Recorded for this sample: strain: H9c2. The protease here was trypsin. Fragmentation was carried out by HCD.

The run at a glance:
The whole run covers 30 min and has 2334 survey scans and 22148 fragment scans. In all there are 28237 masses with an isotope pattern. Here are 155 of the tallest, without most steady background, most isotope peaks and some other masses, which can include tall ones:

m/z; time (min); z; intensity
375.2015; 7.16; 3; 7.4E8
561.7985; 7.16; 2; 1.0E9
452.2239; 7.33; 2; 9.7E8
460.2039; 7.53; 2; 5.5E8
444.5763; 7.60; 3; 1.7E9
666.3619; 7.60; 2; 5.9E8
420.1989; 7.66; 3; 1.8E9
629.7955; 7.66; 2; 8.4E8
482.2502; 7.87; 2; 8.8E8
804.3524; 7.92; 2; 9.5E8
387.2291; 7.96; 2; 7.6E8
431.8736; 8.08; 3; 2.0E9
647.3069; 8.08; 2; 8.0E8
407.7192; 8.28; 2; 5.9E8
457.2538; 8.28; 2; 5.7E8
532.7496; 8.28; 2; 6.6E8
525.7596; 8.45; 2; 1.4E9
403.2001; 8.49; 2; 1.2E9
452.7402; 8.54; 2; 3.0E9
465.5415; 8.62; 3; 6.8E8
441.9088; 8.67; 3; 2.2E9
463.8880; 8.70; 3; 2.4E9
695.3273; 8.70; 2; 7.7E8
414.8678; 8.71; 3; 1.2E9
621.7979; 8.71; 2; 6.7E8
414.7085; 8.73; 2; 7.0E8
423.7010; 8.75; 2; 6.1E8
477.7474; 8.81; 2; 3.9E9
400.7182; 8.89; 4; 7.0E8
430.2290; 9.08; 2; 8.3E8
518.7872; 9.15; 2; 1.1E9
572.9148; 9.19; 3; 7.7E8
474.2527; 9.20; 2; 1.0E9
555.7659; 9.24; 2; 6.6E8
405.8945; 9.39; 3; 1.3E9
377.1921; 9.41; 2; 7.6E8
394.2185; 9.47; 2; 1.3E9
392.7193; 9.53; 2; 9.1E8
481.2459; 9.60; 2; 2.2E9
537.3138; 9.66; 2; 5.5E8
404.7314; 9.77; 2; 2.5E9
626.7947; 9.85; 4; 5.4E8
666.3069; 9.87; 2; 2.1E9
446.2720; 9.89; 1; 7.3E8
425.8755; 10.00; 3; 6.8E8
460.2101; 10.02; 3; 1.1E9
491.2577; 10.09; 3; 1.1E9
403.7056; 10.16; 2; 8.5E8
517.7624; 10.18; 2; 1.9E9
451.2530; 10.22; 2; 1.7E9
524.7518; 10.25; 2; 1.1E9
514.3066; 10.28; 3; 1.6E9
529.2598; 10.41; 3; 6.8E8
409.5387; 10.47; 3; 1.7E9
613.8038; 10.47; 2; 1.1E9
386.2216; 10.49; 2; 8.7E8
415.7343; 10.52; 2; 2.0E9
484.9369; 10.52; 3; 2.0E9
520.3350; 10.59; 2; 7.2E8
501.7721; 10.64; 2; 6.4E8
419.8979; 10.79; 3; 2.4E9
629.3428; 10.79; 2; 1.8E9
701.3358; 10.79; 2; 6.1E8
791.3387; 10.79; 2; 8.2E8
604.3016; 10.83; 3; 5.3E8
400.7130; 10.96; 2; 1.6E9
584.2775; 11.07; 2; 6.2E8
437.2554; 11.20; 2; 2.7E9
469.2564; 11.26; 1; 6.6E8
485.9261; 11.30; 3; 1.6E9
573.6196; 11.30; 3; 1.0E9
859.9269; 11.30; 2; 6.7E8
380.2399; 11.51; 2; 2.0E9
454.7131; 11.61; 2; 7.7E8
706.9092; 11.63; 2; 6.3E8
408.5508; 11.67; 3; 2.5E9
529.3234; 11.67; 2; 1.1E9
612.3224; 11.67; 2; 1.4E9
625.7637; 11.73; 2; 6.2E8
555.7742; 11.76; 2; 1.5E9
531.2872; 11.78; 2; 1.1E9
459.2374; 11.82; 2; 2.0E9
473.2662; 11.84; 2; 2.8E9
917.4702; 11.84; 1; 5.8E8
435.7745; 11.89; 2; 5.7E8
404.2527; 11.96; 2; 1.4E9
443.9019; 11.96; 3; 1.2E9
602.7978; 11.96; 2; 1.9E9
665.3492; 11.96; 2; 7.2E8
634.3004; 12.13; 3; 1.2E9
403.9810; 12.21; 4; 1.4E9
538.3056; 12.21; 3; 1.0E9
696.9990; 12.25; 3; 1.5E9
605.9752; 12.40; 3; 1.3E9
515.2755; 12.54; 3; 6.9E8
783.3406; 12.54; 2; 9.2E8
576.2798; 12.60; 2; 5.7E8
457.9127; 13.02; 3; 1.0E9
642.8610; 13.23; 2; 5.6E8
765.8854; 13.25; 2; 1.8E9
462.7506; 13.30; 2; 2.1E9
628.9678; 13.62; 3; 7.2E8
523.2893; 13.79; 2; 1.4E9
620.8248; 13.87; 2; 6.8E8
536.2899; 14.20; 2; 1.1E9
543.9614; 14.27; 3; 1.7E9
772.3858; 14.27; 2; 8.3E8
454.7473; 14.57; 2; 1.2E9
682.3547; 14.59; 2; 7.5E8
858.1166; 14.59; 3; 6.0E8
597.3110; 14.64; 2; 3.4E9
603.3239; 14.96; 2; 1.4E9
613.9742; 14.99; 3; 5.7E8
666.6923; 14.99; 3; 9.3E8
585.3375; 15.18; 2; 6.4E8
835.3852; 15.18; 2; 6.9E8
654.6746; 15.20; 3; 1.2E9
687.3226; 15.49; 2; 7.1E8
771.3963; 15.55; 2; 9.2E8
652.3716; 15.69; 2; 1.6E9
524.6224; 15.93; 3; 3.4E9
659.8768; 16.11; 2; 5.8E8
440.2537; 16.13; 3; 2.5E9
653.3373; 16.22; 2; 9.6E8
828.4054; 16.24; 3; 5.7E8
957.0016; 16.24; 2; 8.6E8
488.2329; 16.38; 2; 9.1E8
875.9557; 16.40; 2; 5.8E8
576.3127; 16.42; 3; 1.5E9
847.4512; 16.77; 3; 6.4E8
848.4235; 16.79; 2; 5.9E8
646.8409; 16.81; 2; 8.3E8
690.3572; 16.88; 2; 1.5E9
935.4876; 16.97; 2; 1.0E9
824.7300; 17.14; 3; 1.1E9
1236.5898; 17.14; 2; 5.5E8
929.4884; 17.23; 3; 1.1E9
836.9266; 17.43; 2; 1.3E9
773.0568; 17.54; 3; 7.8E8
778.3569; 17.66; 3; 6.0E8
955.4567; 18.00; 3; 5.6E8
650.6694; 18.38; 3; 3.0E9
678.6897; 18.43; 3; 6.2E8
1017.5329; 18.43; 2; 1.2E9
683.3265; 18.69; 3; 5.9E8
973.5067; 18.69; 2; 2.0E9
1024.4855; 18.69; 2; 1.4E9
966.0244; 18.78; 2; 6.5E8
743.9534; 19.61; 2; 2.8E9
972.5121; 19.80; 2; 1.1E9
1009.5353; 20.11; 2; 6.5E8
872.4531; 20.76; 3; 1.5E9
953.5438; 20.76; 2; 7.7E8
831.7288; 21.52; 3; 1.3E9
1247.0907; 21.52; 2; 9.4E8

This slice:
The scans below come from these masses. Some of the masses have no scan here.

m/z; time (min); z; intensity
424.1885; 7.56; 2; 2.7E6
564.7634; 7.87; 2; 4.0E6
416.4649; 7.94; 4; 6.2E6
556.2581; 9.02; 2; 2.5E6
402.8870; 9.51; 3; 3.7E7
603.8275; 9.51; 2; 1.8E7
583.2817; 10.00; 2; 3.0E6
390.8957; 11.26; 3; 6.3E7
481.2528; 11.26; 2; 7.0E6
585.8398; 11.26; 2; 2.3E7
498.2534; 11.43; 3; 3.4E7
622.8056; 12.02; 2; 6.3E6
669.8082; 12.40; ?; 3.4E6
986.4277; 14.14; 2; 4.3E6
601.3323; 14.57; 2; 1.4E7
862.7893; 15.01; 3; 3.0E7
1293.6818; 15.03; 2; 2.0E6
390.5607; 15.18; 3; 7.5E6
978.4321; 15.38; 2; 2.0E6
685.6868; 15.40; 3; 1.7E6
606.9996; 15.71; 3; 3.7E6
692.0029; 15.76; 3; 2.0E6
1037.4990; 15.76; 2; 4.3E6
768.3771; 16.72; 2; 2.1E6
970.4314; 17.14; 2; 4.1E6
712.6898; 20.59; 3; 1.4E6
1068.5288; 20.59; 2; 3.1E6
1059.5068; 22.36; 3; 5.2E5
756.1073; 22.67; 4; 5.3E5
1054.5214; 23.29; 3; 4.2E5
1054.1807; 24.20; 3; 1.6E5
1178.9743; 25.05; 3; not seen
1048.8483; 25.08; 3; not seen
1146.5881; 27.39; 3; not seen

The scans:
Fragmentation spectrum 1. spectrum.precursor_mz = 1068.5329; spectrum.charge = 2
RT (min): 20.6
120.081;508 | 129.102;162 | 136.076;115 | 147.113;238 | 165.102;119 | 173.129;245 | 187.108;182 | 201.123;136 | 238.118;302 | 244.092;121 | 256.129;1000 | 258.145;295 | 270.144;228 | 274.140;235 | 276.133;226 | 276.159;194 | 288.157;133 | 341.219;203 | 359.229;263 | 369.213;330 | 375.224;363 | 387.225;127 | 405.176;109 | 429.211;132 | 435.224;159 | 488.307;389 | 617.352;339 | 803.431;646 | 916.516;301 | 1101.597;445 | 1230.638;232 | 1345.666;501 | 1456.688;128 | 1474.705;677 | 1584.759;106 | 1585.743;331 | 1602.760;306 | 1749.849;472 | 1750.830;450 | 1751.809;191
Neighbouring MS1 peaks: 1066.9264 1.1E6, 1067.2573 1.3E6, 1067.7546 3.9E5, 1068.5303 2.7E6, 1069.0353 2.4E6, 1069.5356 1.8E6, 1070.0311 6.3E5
Proposed peptides:
* VSSIFQEDEGQIWELVEK 99%
Ion assignments: 256.129 -> b3-H2O, 1474.705 -> y12, 803.431 -> y6, 120.081 -> immonium F, 1345.666 -> y11, 1749.849 -> y14, 1101.597 -> y9, 488.307 -> y4, 375.224 -> y3, 617.352 -> y5, 1585.743 -> y13-NH3, 369.213 -> b4-H2O, 1602.760 -> y13, 916.516 -> y7, 258.145 -> y2-H2O, 359.229 -> a4, 173.129 -> int. SI-CO, 147.113 -> y1, 274.140 -> b3, 1230.638 -> y10, 270.144 -> int. SSI-H2O, 276.133 -> int. FQ, 276.159 -> y2, 187.108 -> b2, 129.102 -> y1-H2O, 435.224 -> int. SSIF, 201.123 -> int. SI, 288.157 -> int. SSI, 429.211 -> int. IWE, 1456.688 -> y12-H2O, 387.225 -> b4, 405.176 -> int. FQE, 1584.759 -> y13-H2O

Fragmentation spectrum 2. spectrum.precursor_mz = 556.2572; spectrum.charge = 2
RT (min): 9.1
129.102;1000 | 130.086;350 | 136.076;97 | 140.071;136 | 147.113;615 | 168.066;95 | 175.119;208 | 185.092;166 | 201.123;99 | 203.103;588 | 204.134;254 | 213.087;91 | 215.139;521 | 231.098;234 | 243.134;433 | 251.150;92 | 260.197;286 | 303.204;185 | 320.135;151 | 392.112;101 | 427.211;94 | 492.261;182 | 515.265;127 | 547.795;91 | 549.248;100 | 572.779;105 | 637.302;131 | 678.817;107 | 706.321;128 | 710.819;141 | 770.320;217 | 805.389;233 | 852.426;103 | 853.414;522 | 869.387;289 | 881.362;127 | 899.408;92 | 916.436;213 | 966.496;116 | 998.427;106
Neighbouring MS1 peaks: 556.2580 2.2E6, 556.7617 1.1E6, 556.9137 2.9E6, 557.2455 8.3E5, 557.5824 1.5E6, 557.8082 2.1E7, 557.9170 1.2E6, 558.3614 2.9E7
Proposed peptides:
* LEVNM(ox)QAM(diox)K 85%
Ion assignments: 129.102 -> y1-H2O, 147.113 -> y1, 215.139 -> a2, 243.134 -> b2, 130.086 -> y1-NH3, 869.387 -> y7, 805.389 -> y7-CH4SO, 770.320 -> y6, 706.321 -> y6-CH4SO, 998.427 -> y8

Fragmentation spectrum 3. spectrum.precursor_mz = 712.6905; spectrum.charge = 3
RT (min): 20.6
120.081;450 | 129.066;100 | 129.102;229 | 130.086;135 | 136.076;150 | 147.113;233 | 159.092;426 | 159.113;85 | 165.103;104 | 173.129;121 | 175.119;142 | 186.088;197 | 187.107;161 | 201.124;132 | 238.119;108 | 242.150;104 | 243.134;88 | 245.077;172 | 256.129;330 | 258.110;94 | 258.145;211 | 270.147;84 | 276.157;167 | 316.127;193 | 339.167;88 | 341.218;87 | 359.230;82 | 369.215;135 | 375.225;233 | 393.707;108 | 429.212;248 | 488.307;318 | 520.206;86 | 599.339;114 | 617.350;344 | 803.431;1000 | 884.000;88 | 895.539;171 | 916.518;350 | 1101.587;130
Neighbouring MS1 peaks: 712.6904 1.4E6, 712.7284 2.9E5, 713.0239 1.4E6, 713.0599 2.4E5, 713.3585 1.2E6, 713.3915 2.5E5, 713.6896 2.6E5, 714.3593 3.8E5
Same neutral mass as scan 1, at another charge and at about the same time. Shared peaks include scan 1's y1, y2, y3, y4, y5, y6, y7 and y9.
Proposed peptides:
* VSSIFQEDEGQIWELVEK 99%
Ion assignments: 803.431 -> y6, 120.081 -> immonium F, 159.092 -> immonium W, 916.518 -> y7, 617.350 -> y5, 256.129 -> b3-H2O, 488.307 -> y4, 429.212 -> int. IWE, 147.113 -> y1, 375.225 -> y3, 129.102 -> y1-H2O, 258.145 -> y2-H2O, 186.088 -> int. GQ, 316.127 -> int. WE, 245.077 -> int. ED, 276.157 -> y2, 187.107 -> b2, 369.215 -> b4-H2O, 130.086 -> y1-NH3, 201.124 -> int. SI, 1101.587 -> y9, 173.129 -> int. SI-CO, 599.339 -> y5-H2O, 393.707 -> y6-NH3²⁺, 242.150 -> int. QI, 258.110 -> int. QE, 243.134 -> int. EL, 520.206 -> int. FQED, 159.113 -> a2

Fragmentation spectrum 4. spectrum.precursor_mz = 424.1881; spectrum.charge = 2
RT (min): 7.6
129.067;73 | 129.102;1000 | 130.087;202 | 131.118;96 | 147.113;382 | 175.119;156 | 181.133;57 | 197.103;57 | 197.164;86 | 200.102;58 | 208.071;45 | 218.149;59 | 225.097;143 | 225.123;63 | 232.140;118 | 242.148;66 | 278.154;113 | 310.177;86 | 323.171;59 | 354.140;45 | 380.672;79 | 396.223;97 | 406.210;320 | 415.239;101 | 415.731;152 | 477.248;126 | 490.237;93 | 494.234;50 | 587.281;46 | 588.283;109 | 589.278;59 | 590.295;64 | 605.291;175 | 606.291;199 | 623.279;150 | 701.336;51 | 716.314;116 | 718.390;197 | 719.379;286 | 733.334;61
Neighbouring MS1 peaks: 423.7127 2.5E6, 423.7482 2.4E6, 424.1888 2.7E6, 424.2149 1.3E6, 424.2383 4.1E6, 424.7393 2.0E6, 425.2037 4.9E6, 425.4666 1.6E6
Proposed peptides:
* SHEFDGR 80%
Ion assignments: 175.119 -> y1, 623.279 -> y5, 225.097 -> b2, 232.140 -> y2, 380.672 -> y6²⁺, 197.103 -> a2, 494.234 -> y4, 354.140 -> b3

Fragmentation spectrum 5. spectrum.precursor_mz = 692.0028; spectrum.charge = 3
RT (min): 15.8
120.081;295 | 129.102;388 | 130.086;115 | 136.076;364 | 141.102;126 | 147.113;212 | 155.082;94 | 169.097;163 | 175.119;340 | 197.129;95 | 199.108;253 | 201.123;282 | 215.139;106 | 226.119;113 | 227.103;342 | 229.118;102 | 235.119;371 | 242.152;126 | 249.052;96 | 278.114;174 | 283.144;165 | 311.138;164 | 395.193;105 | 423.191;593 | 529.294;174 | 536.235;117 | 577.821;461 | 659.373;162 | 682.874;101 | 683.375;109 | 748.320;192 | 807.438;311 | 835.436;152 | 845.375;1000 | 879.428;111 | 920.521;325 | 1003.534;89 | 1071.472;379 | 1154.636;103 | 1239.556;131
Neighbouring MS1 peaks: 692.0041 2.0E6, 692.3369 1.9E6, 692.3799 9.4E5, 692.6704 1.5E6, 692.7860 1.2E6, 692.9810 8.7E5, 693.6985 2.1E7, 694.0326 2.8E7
Proposed peptides:
* FYIQSPVPAPEPGENTGDR 90%
Ion assignments: 845.375 -> y8, 423.191 -> y8²⁺, 1071.472 -> y10, 136.076 -> immonium Y, 227.103 -> int. PE, 175.119 -> y1, 807.438 -> a7, 120.081 -> immonium F, 199.108 -> int. PE-CO, 748.320 -> y7, 283.144 -> a2, 311.138 -> b2, 169.097 -> int. PA, 835.436 -> b7, 1239.556 -> y12, 141.102 -> int. PA-CO, 242.152 -> int. IQ, 536.235 -> y10²⁺, 395.193 -> int. PAPE, 197.129 -> int. PV, 155.082 -> int. PG, 1003.534 -> b9

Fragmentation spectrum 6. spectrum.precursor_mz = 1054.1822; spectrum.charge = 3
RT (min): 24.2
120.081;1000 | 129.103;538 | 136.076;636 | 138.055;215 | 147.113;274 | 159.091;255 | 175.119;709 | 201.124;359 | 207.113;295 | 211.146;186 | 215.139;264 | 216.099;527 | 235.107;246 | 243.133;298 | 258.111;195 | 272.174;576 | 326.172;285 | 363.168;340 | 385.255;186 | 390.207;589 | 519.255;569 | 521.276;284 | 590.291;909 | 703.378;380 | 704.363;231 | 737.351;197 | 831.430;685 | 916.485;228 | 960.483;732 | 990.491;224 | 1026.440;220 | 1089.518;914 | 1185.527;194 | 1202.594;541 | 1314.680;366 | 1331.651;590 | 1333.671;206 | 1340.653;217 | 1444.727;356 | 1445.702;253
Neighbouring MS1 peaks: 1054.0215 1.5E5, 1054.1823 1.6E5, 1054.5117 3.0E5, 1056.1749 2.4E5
Proposed peptides:
* TNFMYQVDTLKDM(ox)LLELEEQLAESQR 55%
* TNFM(ox)YQVDTLKDMLLELEEQLAESQR 45%
Ion assignments, assuming the first: 120.081 -> immonium F, 1089.518 -> y9, 590.291 -> y5, 960.483 -> y8, 175.119 -> y1, 831.430 -> y7, 136.076 -> immonium Y, 1331.651 -> y11, 390.207 -> y3, 519.255 -> y4, 1202.594 -> y10, 216.099 -> b2, 703.378 -> y6, 1444.727 -> y12, 363.168 -> b3, 243.133 -> int. LE, 215.139 -> int. TL, 258.111 -> int. EQ

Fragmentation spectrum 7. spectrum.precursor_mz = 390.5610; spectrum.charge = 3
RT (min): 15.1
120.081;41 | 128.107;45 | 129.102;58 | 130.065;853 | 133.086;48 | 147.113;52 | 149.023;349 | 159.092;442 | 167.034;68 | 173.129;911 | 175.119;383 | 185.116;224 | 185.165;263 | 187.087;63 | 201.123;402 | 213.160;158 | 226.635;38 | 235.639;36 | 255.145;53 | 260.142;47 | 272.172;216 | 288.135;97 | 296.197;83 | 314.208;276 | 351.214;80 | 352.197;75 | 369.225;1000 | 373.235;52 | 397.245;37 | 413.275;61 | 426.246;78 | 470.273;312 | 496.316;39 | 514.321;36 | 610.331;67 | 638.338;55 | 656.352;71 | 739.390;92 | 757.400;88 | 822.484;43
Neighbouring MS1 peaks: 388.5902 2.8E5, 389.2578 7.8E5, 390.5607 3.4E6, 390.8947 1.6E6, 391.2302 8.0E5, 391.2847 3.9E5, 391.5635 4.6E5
Proposed peptides:
* TVLVTWTPPR 50%
* TVIVTWTPPR 50%
Ion assignments, assuming the first: 369.225 -> y3, 173.129 -> a2, 159.092 -> immonium W, 201.123 -> b2, 175.119 -> y1, 470.273 -> y4, 314.208 -> b3, 185.165 -> int. VL-CO, 185.116 -> y3²⁺, 272.172 -> y2, 213.160 -> int. VL, 288.135 -> int. TW, 739.390 -> y6-H2O, 757.400 -> y6, 296.197 -> b3-H2O, 351.214 -> y3-H2O, 352.197 -> y3-NH3, 656.352 -> y5, 413.275 -> b4, 638.338 -> y5-H2O, 255.145 -> y2-NH3, 260.142 -> int. TW-CO, 496.316 -> b5-H2O, 226.635 -> y4-H2O²⁺, 235.639 -> y4²⁺, 514.321 -> b5

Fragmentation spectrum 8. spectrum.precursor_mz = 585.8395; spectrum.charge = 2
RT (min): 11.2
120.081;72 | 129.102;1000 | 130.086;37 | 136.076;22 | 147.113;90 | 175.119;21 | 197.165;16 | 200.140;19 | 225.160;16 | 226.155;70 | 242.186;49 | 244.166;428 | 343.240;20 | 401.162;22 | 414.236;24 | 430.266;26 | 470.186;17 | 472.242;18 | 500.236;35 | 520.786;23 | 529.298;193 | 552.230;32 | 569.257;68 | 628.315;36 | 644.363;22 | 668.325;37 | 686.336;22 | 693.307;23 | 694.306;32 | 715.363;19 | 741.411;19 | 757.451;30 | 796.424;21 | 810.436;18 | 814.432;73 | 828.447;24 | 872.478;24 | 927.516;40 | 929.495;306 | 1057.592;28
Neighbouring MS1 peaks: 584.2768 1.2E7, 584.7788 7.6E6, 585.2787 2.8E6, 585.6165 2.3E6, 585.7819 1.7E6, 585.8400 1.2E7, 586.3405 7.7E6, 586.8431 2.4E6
Proposed peptides:
* IKGDIDVSVPK 99%
Ion assignments: 129.102 -> y1-H2O, 244.166 -> y2, 929.495 -> y9, 529.298 -> y10²⁺, 147.113 -> y1, 226.155 -> y2-H2O, 242.186 -> b2, 927.516 -> b9, 130.086 -> y1-NH3, 757.451 -> y7, 1057.592 -> y10, 430.266 -> y4, 828.447 -> b8, 414.236 -> b4, 872.478 -> y8, 520.786 -> y10-NH3²⁺, 644.363 -> y6, 741.411 -> b7, 810.436 -> b8-H2O, 225.160 -> b2-NH3

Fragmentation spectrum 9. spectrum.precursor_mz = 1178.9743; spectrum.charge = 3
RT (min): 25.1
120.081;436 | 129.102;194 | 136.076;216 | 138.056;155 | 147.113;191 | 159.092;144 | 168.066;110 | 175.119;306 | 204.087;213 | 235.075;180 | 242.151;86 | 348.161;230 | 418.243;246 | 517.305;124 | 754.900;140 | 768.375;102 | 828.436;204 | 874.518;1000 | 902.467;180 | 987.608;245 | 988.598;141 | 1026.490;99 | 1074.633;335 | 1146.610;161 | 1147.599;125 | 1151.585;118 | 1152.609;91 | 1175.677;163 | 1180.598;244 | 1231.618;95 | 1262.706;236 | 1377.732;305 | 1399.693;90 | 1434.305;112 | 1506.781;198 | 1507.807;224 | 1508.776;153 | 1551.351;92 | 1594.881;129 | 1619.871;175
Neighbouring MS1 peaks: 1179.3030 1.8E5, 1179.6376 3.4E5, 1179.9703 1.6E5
Proposed peptides:
* M(ox)SLSSFIVNRPFLFFILEDSTSLPLFVGSVR 90%
Ion assignments: 874.518 -> y8, 120.081 -> immonium F, 1074.633 -> y10, 175.119 -> y1, 1377.732 -> y13, 418.243 -> y4, 987.608 -> y9, 1180.598 -> b20²⁺, 1262.706 -> y12, 348.161 -> b3, 828.436 -> b14²⁺, 1506.781 -> y14, 235.075 -> b2, 1619.871 -> y15, 1175.677 -> y11, 1508.776 -> b13, 754.900 -> b13²⁺, 517.305 -> y5, 1151.585 -> b10, 1231.618 -> b11-NH3

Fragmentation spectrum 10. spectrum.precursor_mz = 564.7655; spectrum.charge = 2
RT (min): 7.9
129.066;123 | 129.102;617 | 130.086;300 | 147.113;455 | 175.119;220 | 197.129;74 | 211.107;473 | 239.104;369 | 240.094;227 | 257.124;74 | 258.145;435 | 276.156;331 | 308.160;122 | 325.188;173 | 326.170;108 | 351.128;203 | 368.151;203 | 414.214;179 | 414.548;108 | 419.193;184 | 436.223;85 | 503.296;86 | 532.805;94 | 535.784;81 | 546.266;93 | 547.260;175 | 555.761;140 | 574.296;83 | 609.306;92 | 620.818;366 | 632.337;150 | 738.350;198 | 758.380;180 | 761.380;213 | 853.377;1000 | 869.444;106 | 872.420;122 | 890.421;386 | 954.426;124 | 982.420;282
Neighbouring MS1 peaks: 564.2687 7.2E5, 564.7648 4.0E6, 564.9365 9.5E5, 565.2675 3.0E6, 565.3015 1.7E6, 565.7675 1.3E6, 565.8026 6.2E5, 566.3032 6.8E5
Proposed peptides:
* (pyro)-QQQEEAERK 80%
* (pyro)-QQQEEAREK 15%
Ion assignments, assuming the first: 129.102 -> y1-H2O, 147.113 -> y1, 130.086 -> y1-NH3, 982.420 -> b8, 240.094 -> b2, 761.380 -> y6, 368.151 -> b3, 351.128 -> b3-NH3, 632.337 -> y5, 555.761 -> p-H2O²⁺, 954.426 -> a8, 308.160 -> y5-NH3²⁺, 872.420 -> y7-NH3, 503.296 -> y4, 436.223 -> y7-H2O²⁺

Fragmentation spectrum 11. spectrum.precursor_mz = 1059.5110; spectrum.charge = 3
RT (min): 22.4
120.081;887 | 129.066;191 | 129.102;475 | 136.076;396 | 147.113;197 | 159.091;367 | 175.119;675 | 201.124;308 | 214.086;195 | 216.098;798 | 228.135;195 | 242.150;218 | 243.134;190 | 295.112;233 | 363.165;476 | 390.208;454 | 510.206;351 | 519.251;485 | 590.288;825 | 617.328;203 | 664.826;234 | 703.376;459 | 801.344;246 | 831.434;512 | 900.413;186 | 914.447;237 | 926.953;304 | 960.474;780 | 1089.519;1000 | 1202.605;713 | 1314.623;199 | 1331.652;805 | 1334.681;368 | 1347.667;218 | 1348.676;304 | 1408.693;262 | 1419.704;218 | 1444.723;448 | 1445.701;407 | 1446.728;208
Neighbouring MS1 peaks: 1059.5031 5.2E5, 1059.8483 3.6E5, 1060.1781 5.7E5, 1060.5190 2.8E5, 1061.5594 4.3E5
Proposed peptides:
* TNFM(ox)YQVDTLKDM(ox)LLELEEQLAESQR 99%
Ion assignments: 1089.519 -> y9, 120.081 -> immonium F, 590.288 -> y5, 1331.652 -> y11, 216.098 -> b2, 960.474 -> y8, 1202.605 -> y10, 175.119 -> y1, 831.434 -> y7, 519.251 -> y4, 363.165 -> b3, 703.376 -> y6, 390.208 -> y3, 1444.723 -> y12, 136.076 -> immonium Y, 510.206 -> b4, 801.344 -> b13-H2O²⁺, 914.447 -> b15-H2O²⁺, 295.112 -> int. FM(ox), 242.150 -> int. QL, 1314.623 -> y11-NH3, 228.135 -> int. QV, 243.134 -> int. LE

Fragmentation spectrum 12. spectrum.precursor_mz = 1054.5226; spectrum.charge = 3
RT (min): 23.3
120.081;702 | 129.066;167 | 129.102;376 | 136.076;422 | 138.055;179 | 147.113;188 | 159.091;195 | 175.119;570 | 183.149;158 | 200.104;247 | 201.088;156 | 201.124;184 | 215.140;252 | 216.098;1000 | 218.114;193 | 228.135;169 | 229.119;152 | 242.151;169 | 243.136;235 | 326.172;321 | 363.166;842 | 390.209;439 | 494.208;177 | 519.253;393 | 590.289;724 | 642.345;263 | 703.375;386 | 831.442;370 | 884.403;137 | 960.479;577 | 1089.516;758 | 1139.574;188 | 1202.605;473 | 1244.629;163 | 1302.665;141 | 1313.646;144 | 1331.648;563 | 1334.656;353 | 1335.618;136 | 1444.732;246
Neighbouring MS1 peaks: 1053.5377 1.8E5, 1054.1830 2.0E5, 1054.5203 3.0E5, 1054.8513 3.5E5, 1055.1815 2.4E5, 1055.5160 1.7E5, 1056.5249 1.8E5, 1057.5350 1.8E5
Proposed peptides:
* TNFMYQVDTLKDM(ox)LLELEEQLAESQR as its M+1 isotope 80%
* TNFMYQ(deam)VDTLKDM(ox)LLELEEQLAESQR 5%
Ion assignments, assuming the first: 216.098 -> b2, 363.166 -> b3, 1089.516 -> y9, 590.289 -> y5, 120.081 -> immonium F, 960.479 -> y8, 175.119 -> y1, 1331.648 -> y11, 1202.605 -> y10, 390.209 -> y3, 136.076 -> immonium Y, 519.253 -> y4, 703.375 -> y6, 831.442 -> y7, 215.140 -> int. TL, 1444.732 -> y12, 243.136 -> int. LE, 494.208 -> b4, 228.135 -> int. QV, 242.151 -> int. QL, 201.088 -> int. AE, 1313.646 -> y11-H2O, 884.403 -> b7

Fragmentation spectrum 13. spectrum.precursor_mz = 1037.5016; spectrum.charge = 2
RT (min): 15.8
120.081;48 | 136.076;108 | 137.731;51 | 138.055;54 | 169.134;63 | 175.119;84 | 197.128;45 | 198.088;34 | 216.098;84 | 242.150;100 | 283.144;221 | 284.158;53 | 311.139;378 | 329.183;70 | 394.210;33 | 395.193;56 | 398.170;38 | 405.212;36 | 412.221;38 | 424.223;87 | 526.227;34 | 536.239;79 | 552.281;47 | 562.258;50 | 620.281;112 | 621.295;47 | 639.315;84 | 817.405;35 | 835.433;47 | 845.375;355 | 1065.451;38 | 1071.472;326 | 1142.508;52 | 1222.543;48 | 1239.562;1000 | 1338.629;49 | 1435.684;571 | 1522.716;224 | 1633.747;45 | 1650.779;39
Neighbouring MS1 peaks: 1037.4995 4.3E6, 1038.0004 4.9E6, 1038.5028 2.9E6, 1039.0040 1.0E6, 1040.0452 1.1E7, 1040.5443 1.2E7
The same neutral mass as scan 5, in a different charge state and at about the same time. Recurring here: scan 5's b2, b7, y1, y8, y10, y10²⁺ and y12.
Proposed peptides:
* FYIQSPVPAPEPGENTGDR 99%
Ion assignments: 1239.562 -> y12, 1435.684 -> y14, 311.139 -> b2, 845.375 -> y8, 1071.472 -> y10, 1522.716 -> y15, 283.144 -> a2, 620.281 -> y12²⁺, 136.076 -> immonium Y, 242.150 -> int. IQ, 424.223 -> b3, 175.119 -> y1, 639.315 -> b5, 216.098 -> int. QS, 536.239 -> y10²⁺, 329.183 -> int. IQS, 169.134 -> int. PV-CO, 395.193 -> int. PAPE, 1142.508 -> y11, 562.258 -> y5, 1338.629 -> y13, 120.081 -> immonium F, 1222.543 -> y12-NH3, 835.433 -> b7, 552.281 -> b4, 197.128 -> int. PV, 1633.747 -> y16-NH3, 1650.779 -> y16, 398.170 -> int. PGEN, 412.221 -> int. QSPV, 405.212 -> int. YIQ, 198.088 -> int. QS-H2O

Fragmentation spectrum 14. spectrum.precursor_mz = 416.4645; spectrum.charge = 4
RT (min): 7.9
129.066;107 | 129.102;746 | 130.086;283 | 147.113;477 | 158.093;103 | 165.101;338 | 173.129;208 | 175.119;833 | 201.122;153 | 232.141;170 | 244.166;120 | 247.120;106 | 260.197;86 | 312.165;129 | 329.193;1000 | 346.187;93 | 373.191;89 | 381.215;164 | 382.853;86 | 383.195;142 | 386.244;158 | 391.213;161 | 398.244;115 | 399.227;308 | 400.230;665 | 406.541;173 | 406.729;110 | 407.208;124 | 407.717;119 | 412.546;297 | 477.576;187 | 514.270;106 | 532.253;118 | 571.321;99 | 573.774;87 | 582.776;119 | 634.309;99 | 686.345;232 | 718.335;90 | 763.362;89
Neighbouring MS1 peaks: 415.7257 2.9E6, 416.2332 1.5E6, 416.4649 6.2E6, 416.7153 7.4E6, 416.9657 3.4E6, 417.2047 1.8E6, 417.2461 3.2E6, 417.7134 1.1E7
Proposed peptides:
* HM(ox)VHEIKGDTVAPGR 99%
Ion assignments: 329.193 -> y3, 175.119 -> y1, 400.230 -> y4, 165.101 -> y3²⁺, 173.129 -> int. TV-CO, 232.141 -> y2, 201.122 -> int. TV, 312.165 -> y3-NH3, 582.776 -> b10²⁺, 532.253 -> b9²⁺, 158.093 -> y1-NH3, 763.362 -> b6, 573.774 -> b10-H2O²⁺

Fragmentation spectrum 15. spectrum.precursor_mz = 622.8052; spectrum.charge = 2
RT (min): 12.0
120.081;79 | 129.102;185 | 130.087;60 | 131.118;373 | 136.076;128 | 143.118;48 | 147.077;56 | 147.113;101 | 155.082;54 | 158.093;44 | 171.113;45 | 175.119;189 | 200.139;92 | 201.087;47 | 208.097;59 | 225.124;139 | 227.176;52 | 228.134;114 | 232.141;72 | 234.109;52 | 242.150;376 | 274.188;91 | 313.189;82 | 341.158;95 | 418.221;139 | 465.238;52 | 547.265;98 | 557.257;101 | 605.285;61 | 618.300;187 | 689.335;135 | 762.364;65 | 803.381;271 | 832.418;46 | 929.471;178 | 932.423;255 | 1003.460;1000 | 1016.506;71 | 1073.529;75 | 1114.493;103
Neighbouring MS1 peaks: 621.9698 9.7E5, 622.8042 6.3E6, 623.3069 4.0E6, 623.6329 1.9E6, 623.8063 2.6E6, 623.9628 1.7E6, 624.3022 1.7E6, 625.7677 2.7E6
Proposed peptides:
* LQAENAAEWGR 99%
Ion assignments: 1003.460 -> y9, 242.150 -> b2, 803.381 -> y7, 932.423 -> y8, 175.119 -> y1, 618.300 -> y5, 225.124 -> b2-NH3, 418.221 -> y3, 689.335 -> y6, 1114.493 -> y10-NH3, 557.257 -> y10-H2O²⁺, 547.265 -> y4, 313.189 -> b3, 232.141 -> y2, 201.087 -> int. AE, 158.093 -> y1-NH3

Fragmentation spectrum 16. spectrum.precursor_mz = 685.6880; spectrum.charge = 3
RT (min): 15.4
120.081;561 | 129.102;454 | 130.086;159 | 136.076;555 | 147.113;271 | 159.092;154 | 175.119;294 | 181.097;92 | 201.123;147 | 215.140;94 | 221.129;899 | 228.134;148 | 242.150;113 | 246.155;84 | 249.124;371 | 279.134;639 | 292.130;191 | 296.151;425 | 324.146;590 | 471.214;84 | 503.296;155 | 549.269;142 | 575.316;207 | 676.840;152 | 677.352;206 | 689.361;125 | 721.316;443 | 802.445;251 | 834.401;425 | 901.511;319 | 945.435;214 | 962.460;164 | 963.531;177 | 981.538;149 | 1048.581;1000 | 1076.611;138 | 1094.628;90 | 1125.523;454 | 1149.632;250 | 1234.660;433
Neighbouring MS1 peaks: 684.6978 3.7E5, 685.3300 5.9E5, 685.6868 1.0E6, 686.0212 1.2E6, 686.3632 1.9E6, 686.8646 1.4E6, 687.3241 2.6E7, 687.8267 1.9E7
Proposed peptides:
* VQDSEISFPAGAEVHVLEK 60%
Ion assignments: 120.081 -> immonium F, 129.102 -> y1-H2O, 147.113 -> y1, 1149.632 -> y11, 575.316 -> y11²⁺, 963.531 -> y9-H2O, 130.086 -> y1-NH3, 981.538 -> y9, 228.134 -> b2

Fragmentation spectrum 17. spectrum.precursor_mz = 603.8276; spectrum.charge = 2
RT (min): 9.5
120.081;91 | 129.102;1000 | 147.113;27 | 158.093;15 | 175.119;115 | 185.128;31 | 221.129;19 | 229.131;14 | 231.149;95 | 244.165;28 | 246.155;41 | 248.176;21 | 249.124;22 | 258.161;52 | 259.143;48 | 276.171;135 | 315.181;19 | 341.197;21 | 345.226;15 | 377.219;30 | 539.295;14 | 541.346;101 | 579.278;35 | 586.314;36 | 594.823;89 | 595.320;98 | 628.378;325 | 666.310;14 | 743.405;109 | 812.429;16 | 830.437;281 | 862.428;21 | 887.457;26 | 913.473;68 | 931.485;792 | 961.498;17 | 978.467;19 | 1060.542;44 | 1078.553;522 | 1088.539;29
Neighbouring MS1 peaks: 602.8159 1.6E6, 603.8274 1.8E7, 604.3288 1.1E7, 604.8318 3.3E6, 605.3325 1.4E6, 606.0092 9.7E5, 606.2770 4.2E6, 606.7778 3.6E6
Proposed peptides:
* KFTSDSPVVAR 99%
Ion assignments: 931.485 -> y9, 1078.553 -> y10, 628.378 -> y6, 830.437 -> y8, 276.171 -> b2, 175.119 -> y1, 743.405 -> y7, 541.346 -> y5, 595.320 -> p-NH3²⁺, 120.081 -> immonium F, 594.823 -> p-H2O²⁺, 913.473 -> y9-H2O, 258.161 -> b2-H2O, 259.143 -> b2-NH3, 1060.542 -> y10-H2O, 246.155 -> y2, 579.278 -> b5, 377.219 -> b3, 249.124 -> int. FT, 248.176 -> a2, 862.428 -> b8, 221.129 -> int. FT-CO, 961.498 -> b9, 812.429 -> y8-H2O, 158.093 -> y1-NH3, 345.226 -> y3, 229.131 -> y2-NH3, 666.310 -> b6

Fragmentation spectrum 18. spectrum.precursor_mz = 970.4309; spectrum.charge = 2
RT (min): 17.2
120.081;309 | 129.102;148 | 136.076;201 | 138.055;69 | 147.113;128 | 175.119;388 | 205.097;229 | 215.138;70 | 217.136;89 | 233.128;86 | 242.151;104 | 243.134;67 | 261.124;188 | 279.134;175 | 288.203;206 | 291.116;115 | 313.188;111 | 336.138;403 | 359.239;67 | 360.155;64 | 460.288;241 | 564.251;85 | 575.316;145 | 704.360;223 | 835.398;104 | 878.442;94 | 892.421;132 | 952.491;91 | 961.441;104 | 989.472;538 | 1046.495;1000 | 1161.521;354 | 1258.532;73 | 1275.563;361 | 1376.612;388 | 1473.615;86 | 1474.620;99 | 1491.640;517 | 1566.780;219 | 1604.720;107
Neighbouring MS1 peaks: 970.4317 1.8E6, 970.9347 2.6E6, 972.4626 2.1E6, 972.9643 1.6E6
Proposed peptides:
* FGMLDTNDGPGMEDTALR 99%
Ion assignments: 1046.495 -> y10, 989.472 -> y9, 1491.640 -> y14, 336.138 -> b3, 1376.612 -> y13, 175.119 -> y1, 1275.563 -> y12, 1161.521 -> y11, 120.081 -> immonium F, 460.288 -> y4, 205.097 -> b2, 704.360 -> y6, 288.203 -> y2, 575.316 -> y5, 892.421 -> y8, 1604.720 -> y15, 835.398 -> y7, 1474.620 -> y14-NH3, 564.251 -> b5, 1258.532 -> y12-NH3, 359.239 -> y3

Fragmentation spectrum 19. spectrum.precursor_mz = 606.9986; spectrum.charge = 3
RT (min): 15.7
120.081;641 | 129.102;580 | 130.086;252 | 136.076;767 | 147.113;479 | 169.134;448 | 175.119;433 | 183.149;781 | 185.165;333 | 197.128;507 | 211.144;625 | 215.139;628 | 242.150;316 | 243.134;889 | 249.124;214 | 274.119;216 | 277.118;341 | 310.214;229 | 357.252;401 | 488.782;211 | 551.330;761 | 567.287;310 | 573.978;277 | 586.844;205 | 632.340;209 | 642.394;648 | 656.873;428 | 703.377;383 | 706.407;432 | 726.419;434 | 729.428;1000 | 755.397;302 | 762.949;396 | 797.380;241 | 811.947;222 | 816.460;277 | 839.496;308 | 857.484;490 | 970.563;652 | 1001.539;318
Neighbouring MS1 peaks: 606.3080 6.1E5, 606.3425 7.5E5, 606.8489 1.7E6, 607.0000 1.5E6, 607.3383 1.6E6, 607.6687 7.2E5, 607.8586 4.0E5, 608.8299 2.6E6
Proposed peptides:
* VPLVAS(ph)PVHLGPSQPLK 95%
Ion assignments: 129.102 -> y1-H2O, 197.128 -> b2, 147.113 -> y1, 169.134 -> a2, 726.419 -> y7, 706.407 -> y14-H3PO4²⁺, 656.873 -> y13-H3PO4²⁺, 357.252 -> y3, 762.949 -> y15-H3PO4²⁺, 839.496 -> y8, 755.397 -> y14²⁺, 573.978 -> y16³⁺, 130.086 -> y1-NH3, 310.214 -> b3, 811.947 -> y15²⁺, 488.782 -> y9²⁺, 586.844 -> y11²⁺

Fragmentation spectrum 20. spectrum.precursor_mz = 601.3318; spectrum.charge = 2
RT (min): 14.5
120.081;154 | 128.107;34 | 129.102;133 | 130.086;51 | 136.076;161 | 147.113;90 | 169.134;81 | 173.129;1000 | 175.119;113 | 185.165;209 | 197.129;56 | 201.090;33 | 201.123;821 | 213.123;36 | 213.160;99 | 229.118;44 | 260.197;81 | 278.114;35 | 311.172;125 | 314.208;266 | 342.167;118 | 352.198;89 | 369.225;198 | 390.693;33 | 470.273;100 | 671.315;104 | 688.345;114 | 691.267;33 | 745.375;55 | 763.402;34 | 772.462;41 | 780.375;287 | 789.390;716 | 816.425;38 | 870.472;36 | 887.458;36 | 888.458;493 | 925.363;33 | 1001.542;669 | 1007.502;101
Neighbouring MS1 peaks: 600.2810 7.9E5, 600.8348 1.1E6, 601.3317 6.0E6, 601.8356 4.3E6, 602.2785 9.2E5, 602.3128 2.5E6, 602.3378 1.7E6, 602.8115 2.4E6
Proposed peptides:
* TVLVTW(diox)TPPR 45%
* TVIVTW(diox)TPPR 45%
Ion assignments, assuming the first: 173.129 -> a2, 201.123 -> b2, 789.390 -> y6, 1001.542 -> y8, 888.458 -> y7, 314.208 -> b3, 185.165 -> int. VL-CO, 369.225 -> y3, 688.345 -> y5, 175.119 -> y1, 671.315 -> y5-NH3, 470.273 -> y4, 213.160 -> int. VL, 352.198 -> y3-NH3

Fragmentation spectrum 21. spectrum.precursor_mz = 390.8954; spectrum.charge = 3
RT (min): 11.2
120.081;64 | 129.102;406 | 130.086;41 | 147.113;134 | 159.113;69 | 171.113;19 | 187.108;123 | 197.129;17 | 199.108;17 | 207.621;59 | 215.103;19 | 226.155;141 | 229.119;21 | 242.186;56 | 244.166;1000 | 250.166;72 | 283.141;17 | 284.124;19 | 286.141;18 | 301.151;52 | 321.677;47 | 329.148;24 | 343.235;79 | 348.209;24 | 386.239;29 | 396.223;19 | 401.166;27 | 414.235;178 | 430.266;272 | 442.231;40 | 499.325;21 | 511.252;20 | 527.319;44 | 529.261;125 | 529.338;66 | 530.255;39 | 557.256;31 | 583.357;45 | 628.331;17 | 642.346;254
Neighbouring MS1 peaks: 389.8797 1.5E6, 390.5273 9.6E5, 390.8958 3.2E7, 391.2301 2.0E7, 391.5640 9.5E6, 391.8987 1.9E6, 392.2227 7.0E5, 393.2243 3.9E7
Same neutral mass as scan 8, in a different charge state and at about the same time. Shared peaks include scan 8's b2, b4, y1, y2 and y4.
Proposed peptides:
* IKGDIDVSVPK 99%
Ion assignments: 244.166 -> y2, 129.102 -> y1-H2O, 430.266 -> y4, 642.346 -> b6, 414.235 -> b4, 226.155 -> y2-H2O, 147.113 -> y1, 187.108 -> int. VS, 343.235 -> y3, 159.113 -> int. VS-CO, 529.338 -> y5, 207.621 -> b4²⁺, 242.186 -> b2, 301.151 -> int. KGD, 321.677 -> b6²⁺, 527.319 -> b5, 130.086 -> y1-NH3, 386.239 -> a4, 401.166 -> int. GDID, 229.119 -> int. DI, 499.325 -> a5, 215.103 -> int. DV, 396.223 -> b4-H2O, 286.141 -> int. GDI, 197.129 -> int. VP, 199.108 -> b4-NH3²⁺

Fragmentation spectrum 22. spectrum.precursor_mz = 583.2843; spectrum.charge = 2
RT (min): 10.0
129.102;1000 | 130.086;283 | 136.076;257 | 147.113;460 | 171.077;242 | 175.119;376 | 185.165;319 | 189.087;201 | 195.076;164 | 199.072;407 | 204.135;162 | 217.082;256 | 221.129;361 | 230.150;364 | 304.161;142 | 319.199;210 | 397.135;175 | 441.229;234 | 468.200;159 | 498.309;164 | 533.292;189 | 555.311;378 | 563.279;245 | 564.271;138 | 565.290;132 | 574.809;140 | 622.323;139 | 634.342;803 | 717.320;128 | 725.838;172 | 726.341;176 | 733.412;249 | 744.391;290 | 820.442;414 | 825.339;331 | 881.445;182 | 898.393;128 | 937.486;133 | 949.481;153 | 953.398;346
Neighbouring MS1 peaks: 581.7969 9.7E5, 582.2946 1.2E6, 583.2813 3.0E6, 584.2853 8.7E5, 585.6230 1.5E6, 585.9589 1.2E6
Proposed peptides:
* ESESVTDVTAK 99%
Ion assignments: 129.102 -> y1-H2O, 634.342 -> y6, 147.113 -> y1, 820.442 -> y8, 199.072 -> b2-H2O, 130.086 -> y1-NH3, 217.082 -> b2, 733.412 -> y7, 319.199 -> y3, 189.087 -> a2, 533.292 -> y5, 949.481 -> y9

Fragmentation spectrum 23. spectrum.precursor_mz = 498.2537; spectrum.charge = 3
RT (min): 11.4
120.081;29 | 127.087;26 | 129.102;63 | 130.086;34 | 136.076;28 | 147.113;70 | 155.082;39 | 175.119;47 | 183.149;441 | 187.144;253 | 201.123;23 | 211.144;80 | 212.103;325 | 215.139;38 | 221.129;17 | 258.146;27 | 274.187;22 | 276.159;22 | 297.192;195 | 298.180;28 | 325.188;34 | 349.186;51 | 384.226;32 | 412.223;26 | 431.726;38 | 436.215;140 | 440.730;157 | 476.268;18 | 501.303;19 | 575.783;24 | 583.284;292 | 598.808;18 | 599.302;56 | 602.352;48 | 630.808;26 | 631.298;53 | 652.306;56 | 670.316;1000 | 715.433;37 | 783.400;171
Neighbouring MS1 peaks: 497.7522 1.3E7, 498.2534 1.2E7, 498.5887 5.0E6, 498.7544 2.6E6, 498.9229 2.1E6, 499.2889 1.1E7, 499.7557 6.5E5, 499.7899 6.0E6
Proposed peptides:
* TLQFGHM(ox)SVTVEK 90%
Ion assignments: 187.144 -> a2, 147.113 -> y1, 129.102 -> y1-H2O, 631.298 -> y11-NH3²⁺, 215.139 -> b2, 130.086 -> y1-NH3, 325.188 -> b3-H2O, 120.081 -> immonium F, 258.146 -> y2-H2O, 630.808 -> y11-H2O²⁺, 575.783 -> y10²⁺, 276.159 -> y2, 476.268 -> y4
Likely interfering peptide: GGPISFSSSR (2+), giving 175.119 -> y1, 212.103 -> b3, 349.186 -> y3, 436.215 -> y4, 583.284 -> y5, 670.316 -> y6, 783.400 -> y7

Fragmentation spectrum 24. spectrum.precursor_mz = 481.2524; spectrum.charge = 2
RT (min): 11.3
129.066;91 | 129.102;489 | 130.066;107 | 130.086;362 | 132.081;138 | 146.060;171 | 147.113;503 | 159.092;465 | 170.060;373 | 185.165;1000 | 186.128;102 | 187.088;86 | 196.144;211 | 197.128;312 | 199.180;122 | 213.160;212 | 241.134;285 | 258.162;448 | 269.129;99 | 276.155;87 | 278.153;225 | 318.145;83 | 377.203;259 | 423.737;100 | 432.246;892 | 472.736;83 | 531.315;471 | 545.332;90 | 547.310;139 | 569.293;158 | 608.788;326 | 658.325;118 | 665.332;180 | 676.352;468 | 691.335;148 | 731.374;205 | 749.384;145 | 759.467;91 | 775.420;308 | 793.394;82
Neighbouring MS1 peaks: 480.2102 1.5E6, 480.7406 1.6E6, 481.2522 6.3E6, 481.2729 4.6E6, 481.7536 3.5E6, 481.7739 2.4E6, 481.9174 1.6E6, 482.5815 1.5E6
Proposed peptides:
* WVEAVTEK 99%
Ion assignments: 147.113 -> y1, 129.102 -> y1-H2O, 676.352 -> y6, 159.092 -> immonium W, 258.162 -> a2, 130.086 -> y1-NH3, 775.420 -> y7, 377.203 -> y3, 547.310 -> y5, 276.155 -> y2, 472.736 -> p-NH3²⁺

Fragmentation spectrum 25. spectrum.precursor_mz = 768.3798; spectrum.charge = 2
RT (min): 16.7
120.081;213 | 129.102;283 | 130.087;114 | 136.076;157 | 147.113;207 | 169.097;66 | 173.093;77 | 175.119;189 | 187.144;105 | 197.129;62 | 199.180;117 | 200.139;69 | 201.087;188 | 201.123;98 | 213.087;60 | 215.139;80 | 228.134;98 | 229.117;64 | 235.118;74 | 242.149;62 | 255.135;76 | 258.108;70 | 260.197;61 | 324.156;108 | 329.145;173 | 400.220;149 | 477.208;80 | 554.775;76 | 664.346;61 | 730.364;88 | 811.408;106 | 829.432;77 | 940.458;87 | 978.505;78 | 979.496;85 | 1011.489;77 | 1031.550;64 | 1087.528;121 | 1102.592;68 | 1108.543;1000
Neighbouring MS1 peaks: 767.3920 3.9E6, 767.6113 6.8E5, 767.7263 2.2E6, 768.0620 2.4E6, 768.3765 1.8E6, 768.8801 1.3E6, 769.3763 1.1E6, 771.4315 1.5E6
Proposed peptides:
* AEAGVPAEFGIW(diox)TR 85%
Ion assignments: 1108.543 -> y9, 120.081 -> immonium F, 175.119 -> y1, 201.087 -> b2, 329.145 -> b4, 811.408 -> y6, 228.134 -> int. AGV, 940.458 -> y7, 477.208 -> y3-NH3, 173.093 -> a2, 1011.489 -> y8, 554.775 -> y9²⁺, 258.108 -> int. EAG, 169.097 -> int. PA, 197.129 -> int. VP, 664.346 -> y5

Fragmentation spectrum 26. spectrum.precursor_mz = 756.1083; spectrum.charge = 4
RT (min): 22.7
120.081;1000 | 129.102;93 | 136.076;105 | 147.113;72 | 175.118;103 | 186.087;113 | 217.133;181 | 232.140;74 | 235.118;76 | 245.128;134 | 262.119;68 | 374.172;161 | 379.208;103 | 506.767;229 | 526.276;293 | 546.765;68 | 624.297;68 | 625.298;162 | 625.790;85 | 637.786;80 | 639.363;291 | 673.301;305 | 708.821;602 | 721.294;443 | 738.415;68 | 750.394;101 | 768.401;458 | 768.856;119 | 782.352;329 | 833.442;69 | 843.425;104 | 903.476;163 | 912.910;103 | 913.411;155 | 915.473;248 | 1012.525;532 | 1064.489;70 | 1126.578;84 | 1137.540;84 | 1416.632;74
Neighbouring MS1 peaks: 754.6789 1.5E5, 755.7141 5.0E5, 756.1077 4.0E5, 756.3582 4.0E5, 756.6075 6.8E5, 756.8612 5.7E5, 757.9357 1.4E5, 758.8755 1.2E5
Proposed peptides:
* YTFHGDPHATFAAFFGGANPFEIFFGR 99%
Ion assignments: 120.081 -> immonium F, 708.821 -> b13²⁺, 1012.525 -> y8, 768.401 -> y6, 721.294 -> b6, 782.352 -> b14²⁺, 673.301 -> b12²⁺, 526.276 -> y4, 639.363 -> y5, 915.473 -> y7, 506.767 -> y8²⁺, 217.133 -> int. PF-CO, 374.172 -> int. PFE, 913.411 -> b17²⁺ M+1, 245.128 -> int. PF, 186.087 -> int. AN, 136.076 -> immonium Y, 379.208 -> y3, 912.910 -> b17²⁺, 175.118 -> y1, 750.394 -> y6-H2O, 1126.578 -> y9, 637.786 -> b11²⁺, 235.118 -> int. PH, 1416.632 -> b13, 232.140 -> y2, 262.119 -> int. FGG

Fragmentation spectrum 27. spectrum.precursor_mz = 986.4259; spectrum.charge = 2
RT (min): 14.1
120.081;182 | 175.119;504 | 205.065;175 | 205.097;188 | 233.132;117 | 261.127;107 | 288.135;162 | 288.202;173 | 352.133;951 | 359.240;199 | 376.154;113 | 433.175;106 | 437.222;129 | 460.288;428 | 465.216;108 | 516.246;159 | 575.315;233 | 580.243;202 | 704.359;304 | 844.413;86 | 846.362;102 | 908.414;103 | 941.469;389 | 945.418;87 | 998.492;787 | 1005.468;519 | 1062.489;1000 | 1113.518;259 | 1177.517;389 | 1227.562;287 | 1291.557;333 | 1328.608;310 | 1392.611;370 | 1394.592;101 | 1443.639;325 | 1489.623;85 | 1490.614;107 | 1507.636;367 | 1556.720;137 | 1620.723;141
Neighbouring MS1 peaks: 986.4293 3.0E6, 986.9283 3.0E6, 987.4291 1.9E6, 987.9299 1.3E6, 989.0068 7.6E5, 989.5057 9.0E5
Compared with scan 18, the neutral mass is about 31.99 Da heavier. Recurring here: scan 18's b2, y1, y2, y3, y4, y5 and y6.
Proposed peptides:
* FGM(ox)LDTNDGPGM(ox)EDTALR 99%
Ion assignments: 1062.489 -> y10, 352.133 -> b3, 998.492 -> y10-CH4SO, 1005.468 -> y9, 175.119 -> y1, 460.288 -> y4, 1177.517 -> y11, 941.469 -> y9-CH4SO, 1392.611 -> y13, 1507.636 -> y14, 1291.557 -> y12, 1443.639 -> y14-CH4SO, 1328.608 -> y13-CH4SO, 704.359 -> y6, 1227.562 -> y12-CH4SO, 1113.518 -> y11-CH4SO, 575.315 -> y5, 580.243 -> b5, 359.240 -> y3, 205.097 -> b2, 120.081 -> immonium F, 205.065 -> int. GM(ox), 288.202 -> y2, 288.135 -> b3-CH4SO, 516.246 -> b5-CH4SO, 1620.723 -> y15, 1556.720 -> y15-CH4SO, 437.222 -> a4, 233.132 -> int. M(ox)L-CO, 376.154 -> int. M(ox)LD, 465.216 -> b4, 1490.614 -> y14-NH3, 261.127 -> int. M(ox)L, 433.175 -> int. GM(ox)LD, 908.414 -> y8, 846.362 -> b8-CH4SO, 844.413 -> y8-CH4SO, 1489.623 -> y14-H2O

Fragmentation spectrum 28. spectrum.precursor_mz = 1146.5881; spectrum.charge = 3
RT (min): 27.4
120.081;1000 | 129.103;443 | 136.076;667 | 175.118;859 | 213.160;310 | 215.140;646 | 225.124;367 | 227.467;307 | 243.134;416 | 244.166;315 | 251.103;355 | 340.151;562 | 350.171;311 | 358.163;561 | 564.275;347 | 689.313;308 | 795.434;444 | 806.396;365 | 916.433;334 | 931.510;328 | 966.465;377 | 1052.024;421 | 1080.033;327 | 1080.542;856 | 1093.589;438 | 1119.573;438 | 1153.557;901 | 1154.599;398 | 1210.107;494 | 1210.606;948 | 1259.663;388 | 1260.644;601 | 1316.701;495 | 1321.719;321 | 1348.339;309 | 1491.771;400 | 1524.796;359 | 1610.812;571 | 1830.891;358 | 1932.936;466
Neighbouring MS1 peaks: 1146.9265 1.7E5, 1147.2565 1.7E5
Proposed peptides:
* ELDVSYVLVIFGGLTGYSSDDINKFLWMVR as its M+1 isotope 90%
Ion assignments: 120.081 -> immonium F, 1210.606 -> y21²⁺ M+1, 1153.557 -> y20²⁺, 175.118 -> y1, 1080.542 -> y19²⁺ M+1, 136.076 -> immonium Y, 215.140 -> a2, 1610.812 -> y13, 340.151 -> b3-H2O, 358.163 -> b3, 1210.107 -> y21²⁺, 1093.589 -> y8, 243.134 -> b2, 1259.663 -> y22²⁺, 966.465 -> y16²⁺, 225.124 -> b2-H2O, 806.396 -> b7, 1830.891 -> y15, 251.103 -> int. SY, 1080.033 -> y19²⁺, 1321.719 -> y10, 350.171 -> int. VSY, 213.160 -> int. VL, 689.313 -> b6-H2O

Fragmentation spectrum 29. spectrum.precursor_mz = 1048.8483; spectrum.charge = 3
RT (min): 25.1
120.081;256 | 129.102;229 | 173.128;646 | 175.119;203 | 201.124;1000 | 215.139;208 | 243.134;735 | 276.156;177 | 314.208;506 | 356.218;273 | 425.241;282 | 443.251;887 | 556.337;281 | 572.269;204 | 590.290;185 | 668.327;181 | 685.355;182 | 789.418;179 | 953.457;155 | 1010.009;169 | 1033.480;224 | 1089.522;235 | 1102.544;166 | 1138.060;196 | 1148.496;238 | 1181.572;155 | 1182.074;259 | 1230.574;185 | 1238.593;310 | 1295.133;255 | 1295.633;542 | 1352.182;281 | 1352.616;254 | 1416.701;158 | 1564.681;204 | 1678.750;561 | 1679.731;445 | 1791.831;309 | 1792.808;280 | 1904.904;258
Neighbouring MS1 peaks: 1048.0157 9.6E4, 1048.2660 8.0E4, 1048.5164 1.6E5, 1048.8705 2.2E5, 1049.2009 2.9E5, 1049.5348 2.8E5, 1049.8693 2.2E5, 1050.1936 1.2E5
Compared with scan 11, the neutral mass is about 31.99 Da lighter. Shared peaks include scan 11's y1, y5 and y9.
Proposed peptides:
* TNFMYQVDTLKDMLLELEEQLAESQR 60%
Ion assignments: 120.081 -> immonium F, 1089.522 -> y9, 572.269 -> y5-H2O, 175.119 -> y1, 590.290 -> y5, 685.355 -> y6-H2O

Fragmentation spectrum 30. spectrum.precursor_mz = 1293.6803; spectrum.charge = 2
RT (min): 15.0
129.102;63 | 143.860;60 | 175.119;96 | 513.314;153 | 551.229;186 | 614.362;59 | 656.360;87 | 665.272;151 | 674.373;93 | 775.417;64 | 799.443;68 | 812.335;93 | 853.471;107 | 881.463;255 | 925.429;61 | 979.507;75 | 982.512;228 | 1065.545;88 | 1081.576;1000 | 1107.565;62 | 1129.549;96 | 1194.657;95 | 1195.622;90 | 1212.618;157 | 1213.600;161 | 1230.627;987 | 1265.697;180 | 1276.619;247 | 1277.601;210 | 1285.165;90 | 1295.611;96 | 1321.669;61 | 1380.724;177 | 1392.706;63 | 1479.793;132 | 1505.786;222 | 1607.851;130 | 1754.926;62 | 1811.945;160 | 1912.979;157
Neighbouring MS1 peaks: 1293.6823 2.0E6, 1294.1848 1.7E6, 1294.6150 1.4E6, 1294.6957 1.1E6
Proposed peptides:
* TKTETITGFQVDAIPANGQTPIQR 99%
Ion assignments: 1081.576 -> y10, 1505.786 -> b14, 1265.697 -> y12, 1380.724 -> y13, 1811.945 -> y17, 1912.979 -> y18, 513.314 -> y4, 1479.793 -> y14, 1607.851 -> y15, 175.119 -> y1, 1194.657 -> y11, 674.373 -> b6, 1285.165 -> p-NH3²⁺, 656.360 -> b6-H2O, 979.507 -> b9, 799.443 -> y7, 775.417 -> b7, 1392.706 -> b13, 1754.926 -> y16, 1107.565 -> b10, 1321.669 -> b12, 614.362 -> y5

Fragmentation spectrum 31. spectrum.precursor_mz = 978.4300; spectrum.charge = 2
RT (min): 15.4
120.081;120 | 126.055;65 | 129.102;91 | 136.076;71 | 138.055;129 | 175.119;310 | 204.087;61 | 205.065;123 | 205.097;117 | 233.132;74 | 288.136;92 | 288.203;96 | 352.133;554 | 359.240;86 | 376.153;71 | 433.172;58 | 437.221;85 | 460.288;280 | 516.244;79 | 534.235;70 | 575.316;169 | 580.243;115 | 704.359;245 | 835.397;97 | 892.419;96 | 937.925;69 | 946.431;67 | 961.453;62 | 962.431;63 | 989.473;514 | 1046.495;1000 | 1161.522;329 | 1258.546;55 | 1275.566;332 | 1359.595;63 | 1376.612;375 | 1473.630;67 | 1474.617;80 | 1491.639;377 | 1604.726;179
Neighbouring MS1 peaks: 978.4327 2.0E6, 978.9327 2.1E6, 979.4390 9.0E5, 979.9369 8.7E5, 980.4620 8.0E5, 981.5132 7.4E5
Relative to scan 27, this peptide measures about 15.99 Da lighter. Shared peaks include that scan's b3, b5, y1, y2, y3, y4, y5 and y6. Shifted by that mass: scan 27's y8 to 892.419, y9 to 989.473, y10 to 1046.495, y11 to 1161.522, y12 to 1275.566.
Proposed peptides:
* FGM(ox)LDTNDGPGMEDTALR 99%
Ion assignments: 1046.495 -> y10, 352.133 -> b3, 989.473 -> y9, 1491.639 -> y14, 1376.612 -> y13, 1275.566 -> y12, 1161.522 -> y11, 175.119 -> y1, 460.288 -> y4, 704.359 -> y6, 1604.726 -> y15, 575.316 -> y5, 205.065 -> int. GM(ox), 120.081 -> immonium F, 205.097 -> b2, 580.243 -> b5, 835.397 -> y7, 892.419 -> y8, 288.203 -> y2, 288.136 -> b3-CH4SO, 359.240 -> y3, 1474.617 -> y14-NH3, 516.244 -> b5-CH4SO, 376.153 -> int. M(ox)LD, 1473.630 -> y14-H2O, 946.431 -> p-CH4SO²⁺, 1359.595 -> y13-NH3, 1258.546 -> y12-NH3

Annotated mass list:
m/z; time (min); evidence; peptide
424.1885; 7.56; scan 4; SHEFDGR (uncertain)
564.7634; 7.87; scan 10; (pyro)-QQQEEAERK (uncertain)
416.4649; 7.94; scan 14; HM(ox)VHEIKGDTVAPGR
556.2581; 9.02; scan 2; LEVNM(ox)QAM(diox)K
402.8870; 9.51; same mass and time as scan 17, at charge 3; KFTSDSPVVAR
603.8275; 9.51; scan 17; KFTSDSPVVAR
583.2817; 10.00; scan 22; ESESVTDVTAK
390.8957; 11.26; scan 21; IKGDIDVSVPK
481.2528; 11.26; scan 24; WVEAVTEK
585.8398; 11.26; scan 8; IKGDIDVSVPK
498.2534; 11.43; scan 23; TLQFGHM(ox)SVTVEK
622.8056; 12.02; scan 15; LQAENAAEWGR
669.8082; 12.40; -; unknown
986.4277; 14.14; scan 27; FGM(ox)LDTNDGPGM(ox)EDTALR
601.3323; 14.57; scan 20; TVLVTW(diox)TPPR (I or L uncertain)
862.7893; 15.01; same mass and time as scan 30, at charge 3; TKTETITGFQVDAIPANGQTPIQR
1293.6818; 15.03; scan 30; TKTETITGFQVDAIPANGQTPIQR
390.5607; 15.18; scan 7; TVLVTWTPPR (I or L uncertain)
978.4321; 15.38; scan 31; FGM(ox)LDTNDGPGMEDTALR
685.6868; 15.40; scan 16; VQDSEISFPAGAEVHVLEK (uncertain)
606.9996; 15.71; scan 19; VPLVAS(ph)PVHLGPSQPLK
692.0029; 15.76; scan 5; FYIQSPVPAPEPGENTGDR
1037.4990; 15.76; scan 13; FYIQSPVPAPEPGENTGDR
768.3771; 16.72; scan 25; AEAGVPAEFGIW(diox)TR
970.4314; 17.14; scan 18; FGMLDTNDGPGMEDTALR
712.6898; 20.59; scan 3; VSSIFQEDEGQIWELVEK
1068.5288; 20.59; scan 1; VSSIFQEDEGQIWELVEK
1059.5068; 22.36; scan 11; TNFM(ox)YQVDTLKDM(ox)LLELEEQLAESQR
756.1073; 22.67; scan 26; YTFHGDPHATFAAFFGGANPFEIFFGR
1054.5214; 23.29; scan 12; TNFMYQVDTLKDM(ox)LLELEEQLAESQR as its M+1 isotope (uncertain)
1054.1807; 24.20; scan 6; TNFMYQVDTLKDM(ox)LLELEEQLAESQR (site uncertain)
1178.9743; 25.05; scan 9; M(ox)SLSSFIVNRPFLFFILEDSTSLPLFVGSVR
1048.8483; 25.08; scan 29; TNFMYQVDTLKDMLLELEEQLAESQR (uncertain)
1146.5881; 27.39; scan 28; ELDVSYVLVIFGGLTGYSSDDINKFLWMVR as its M+1 isotope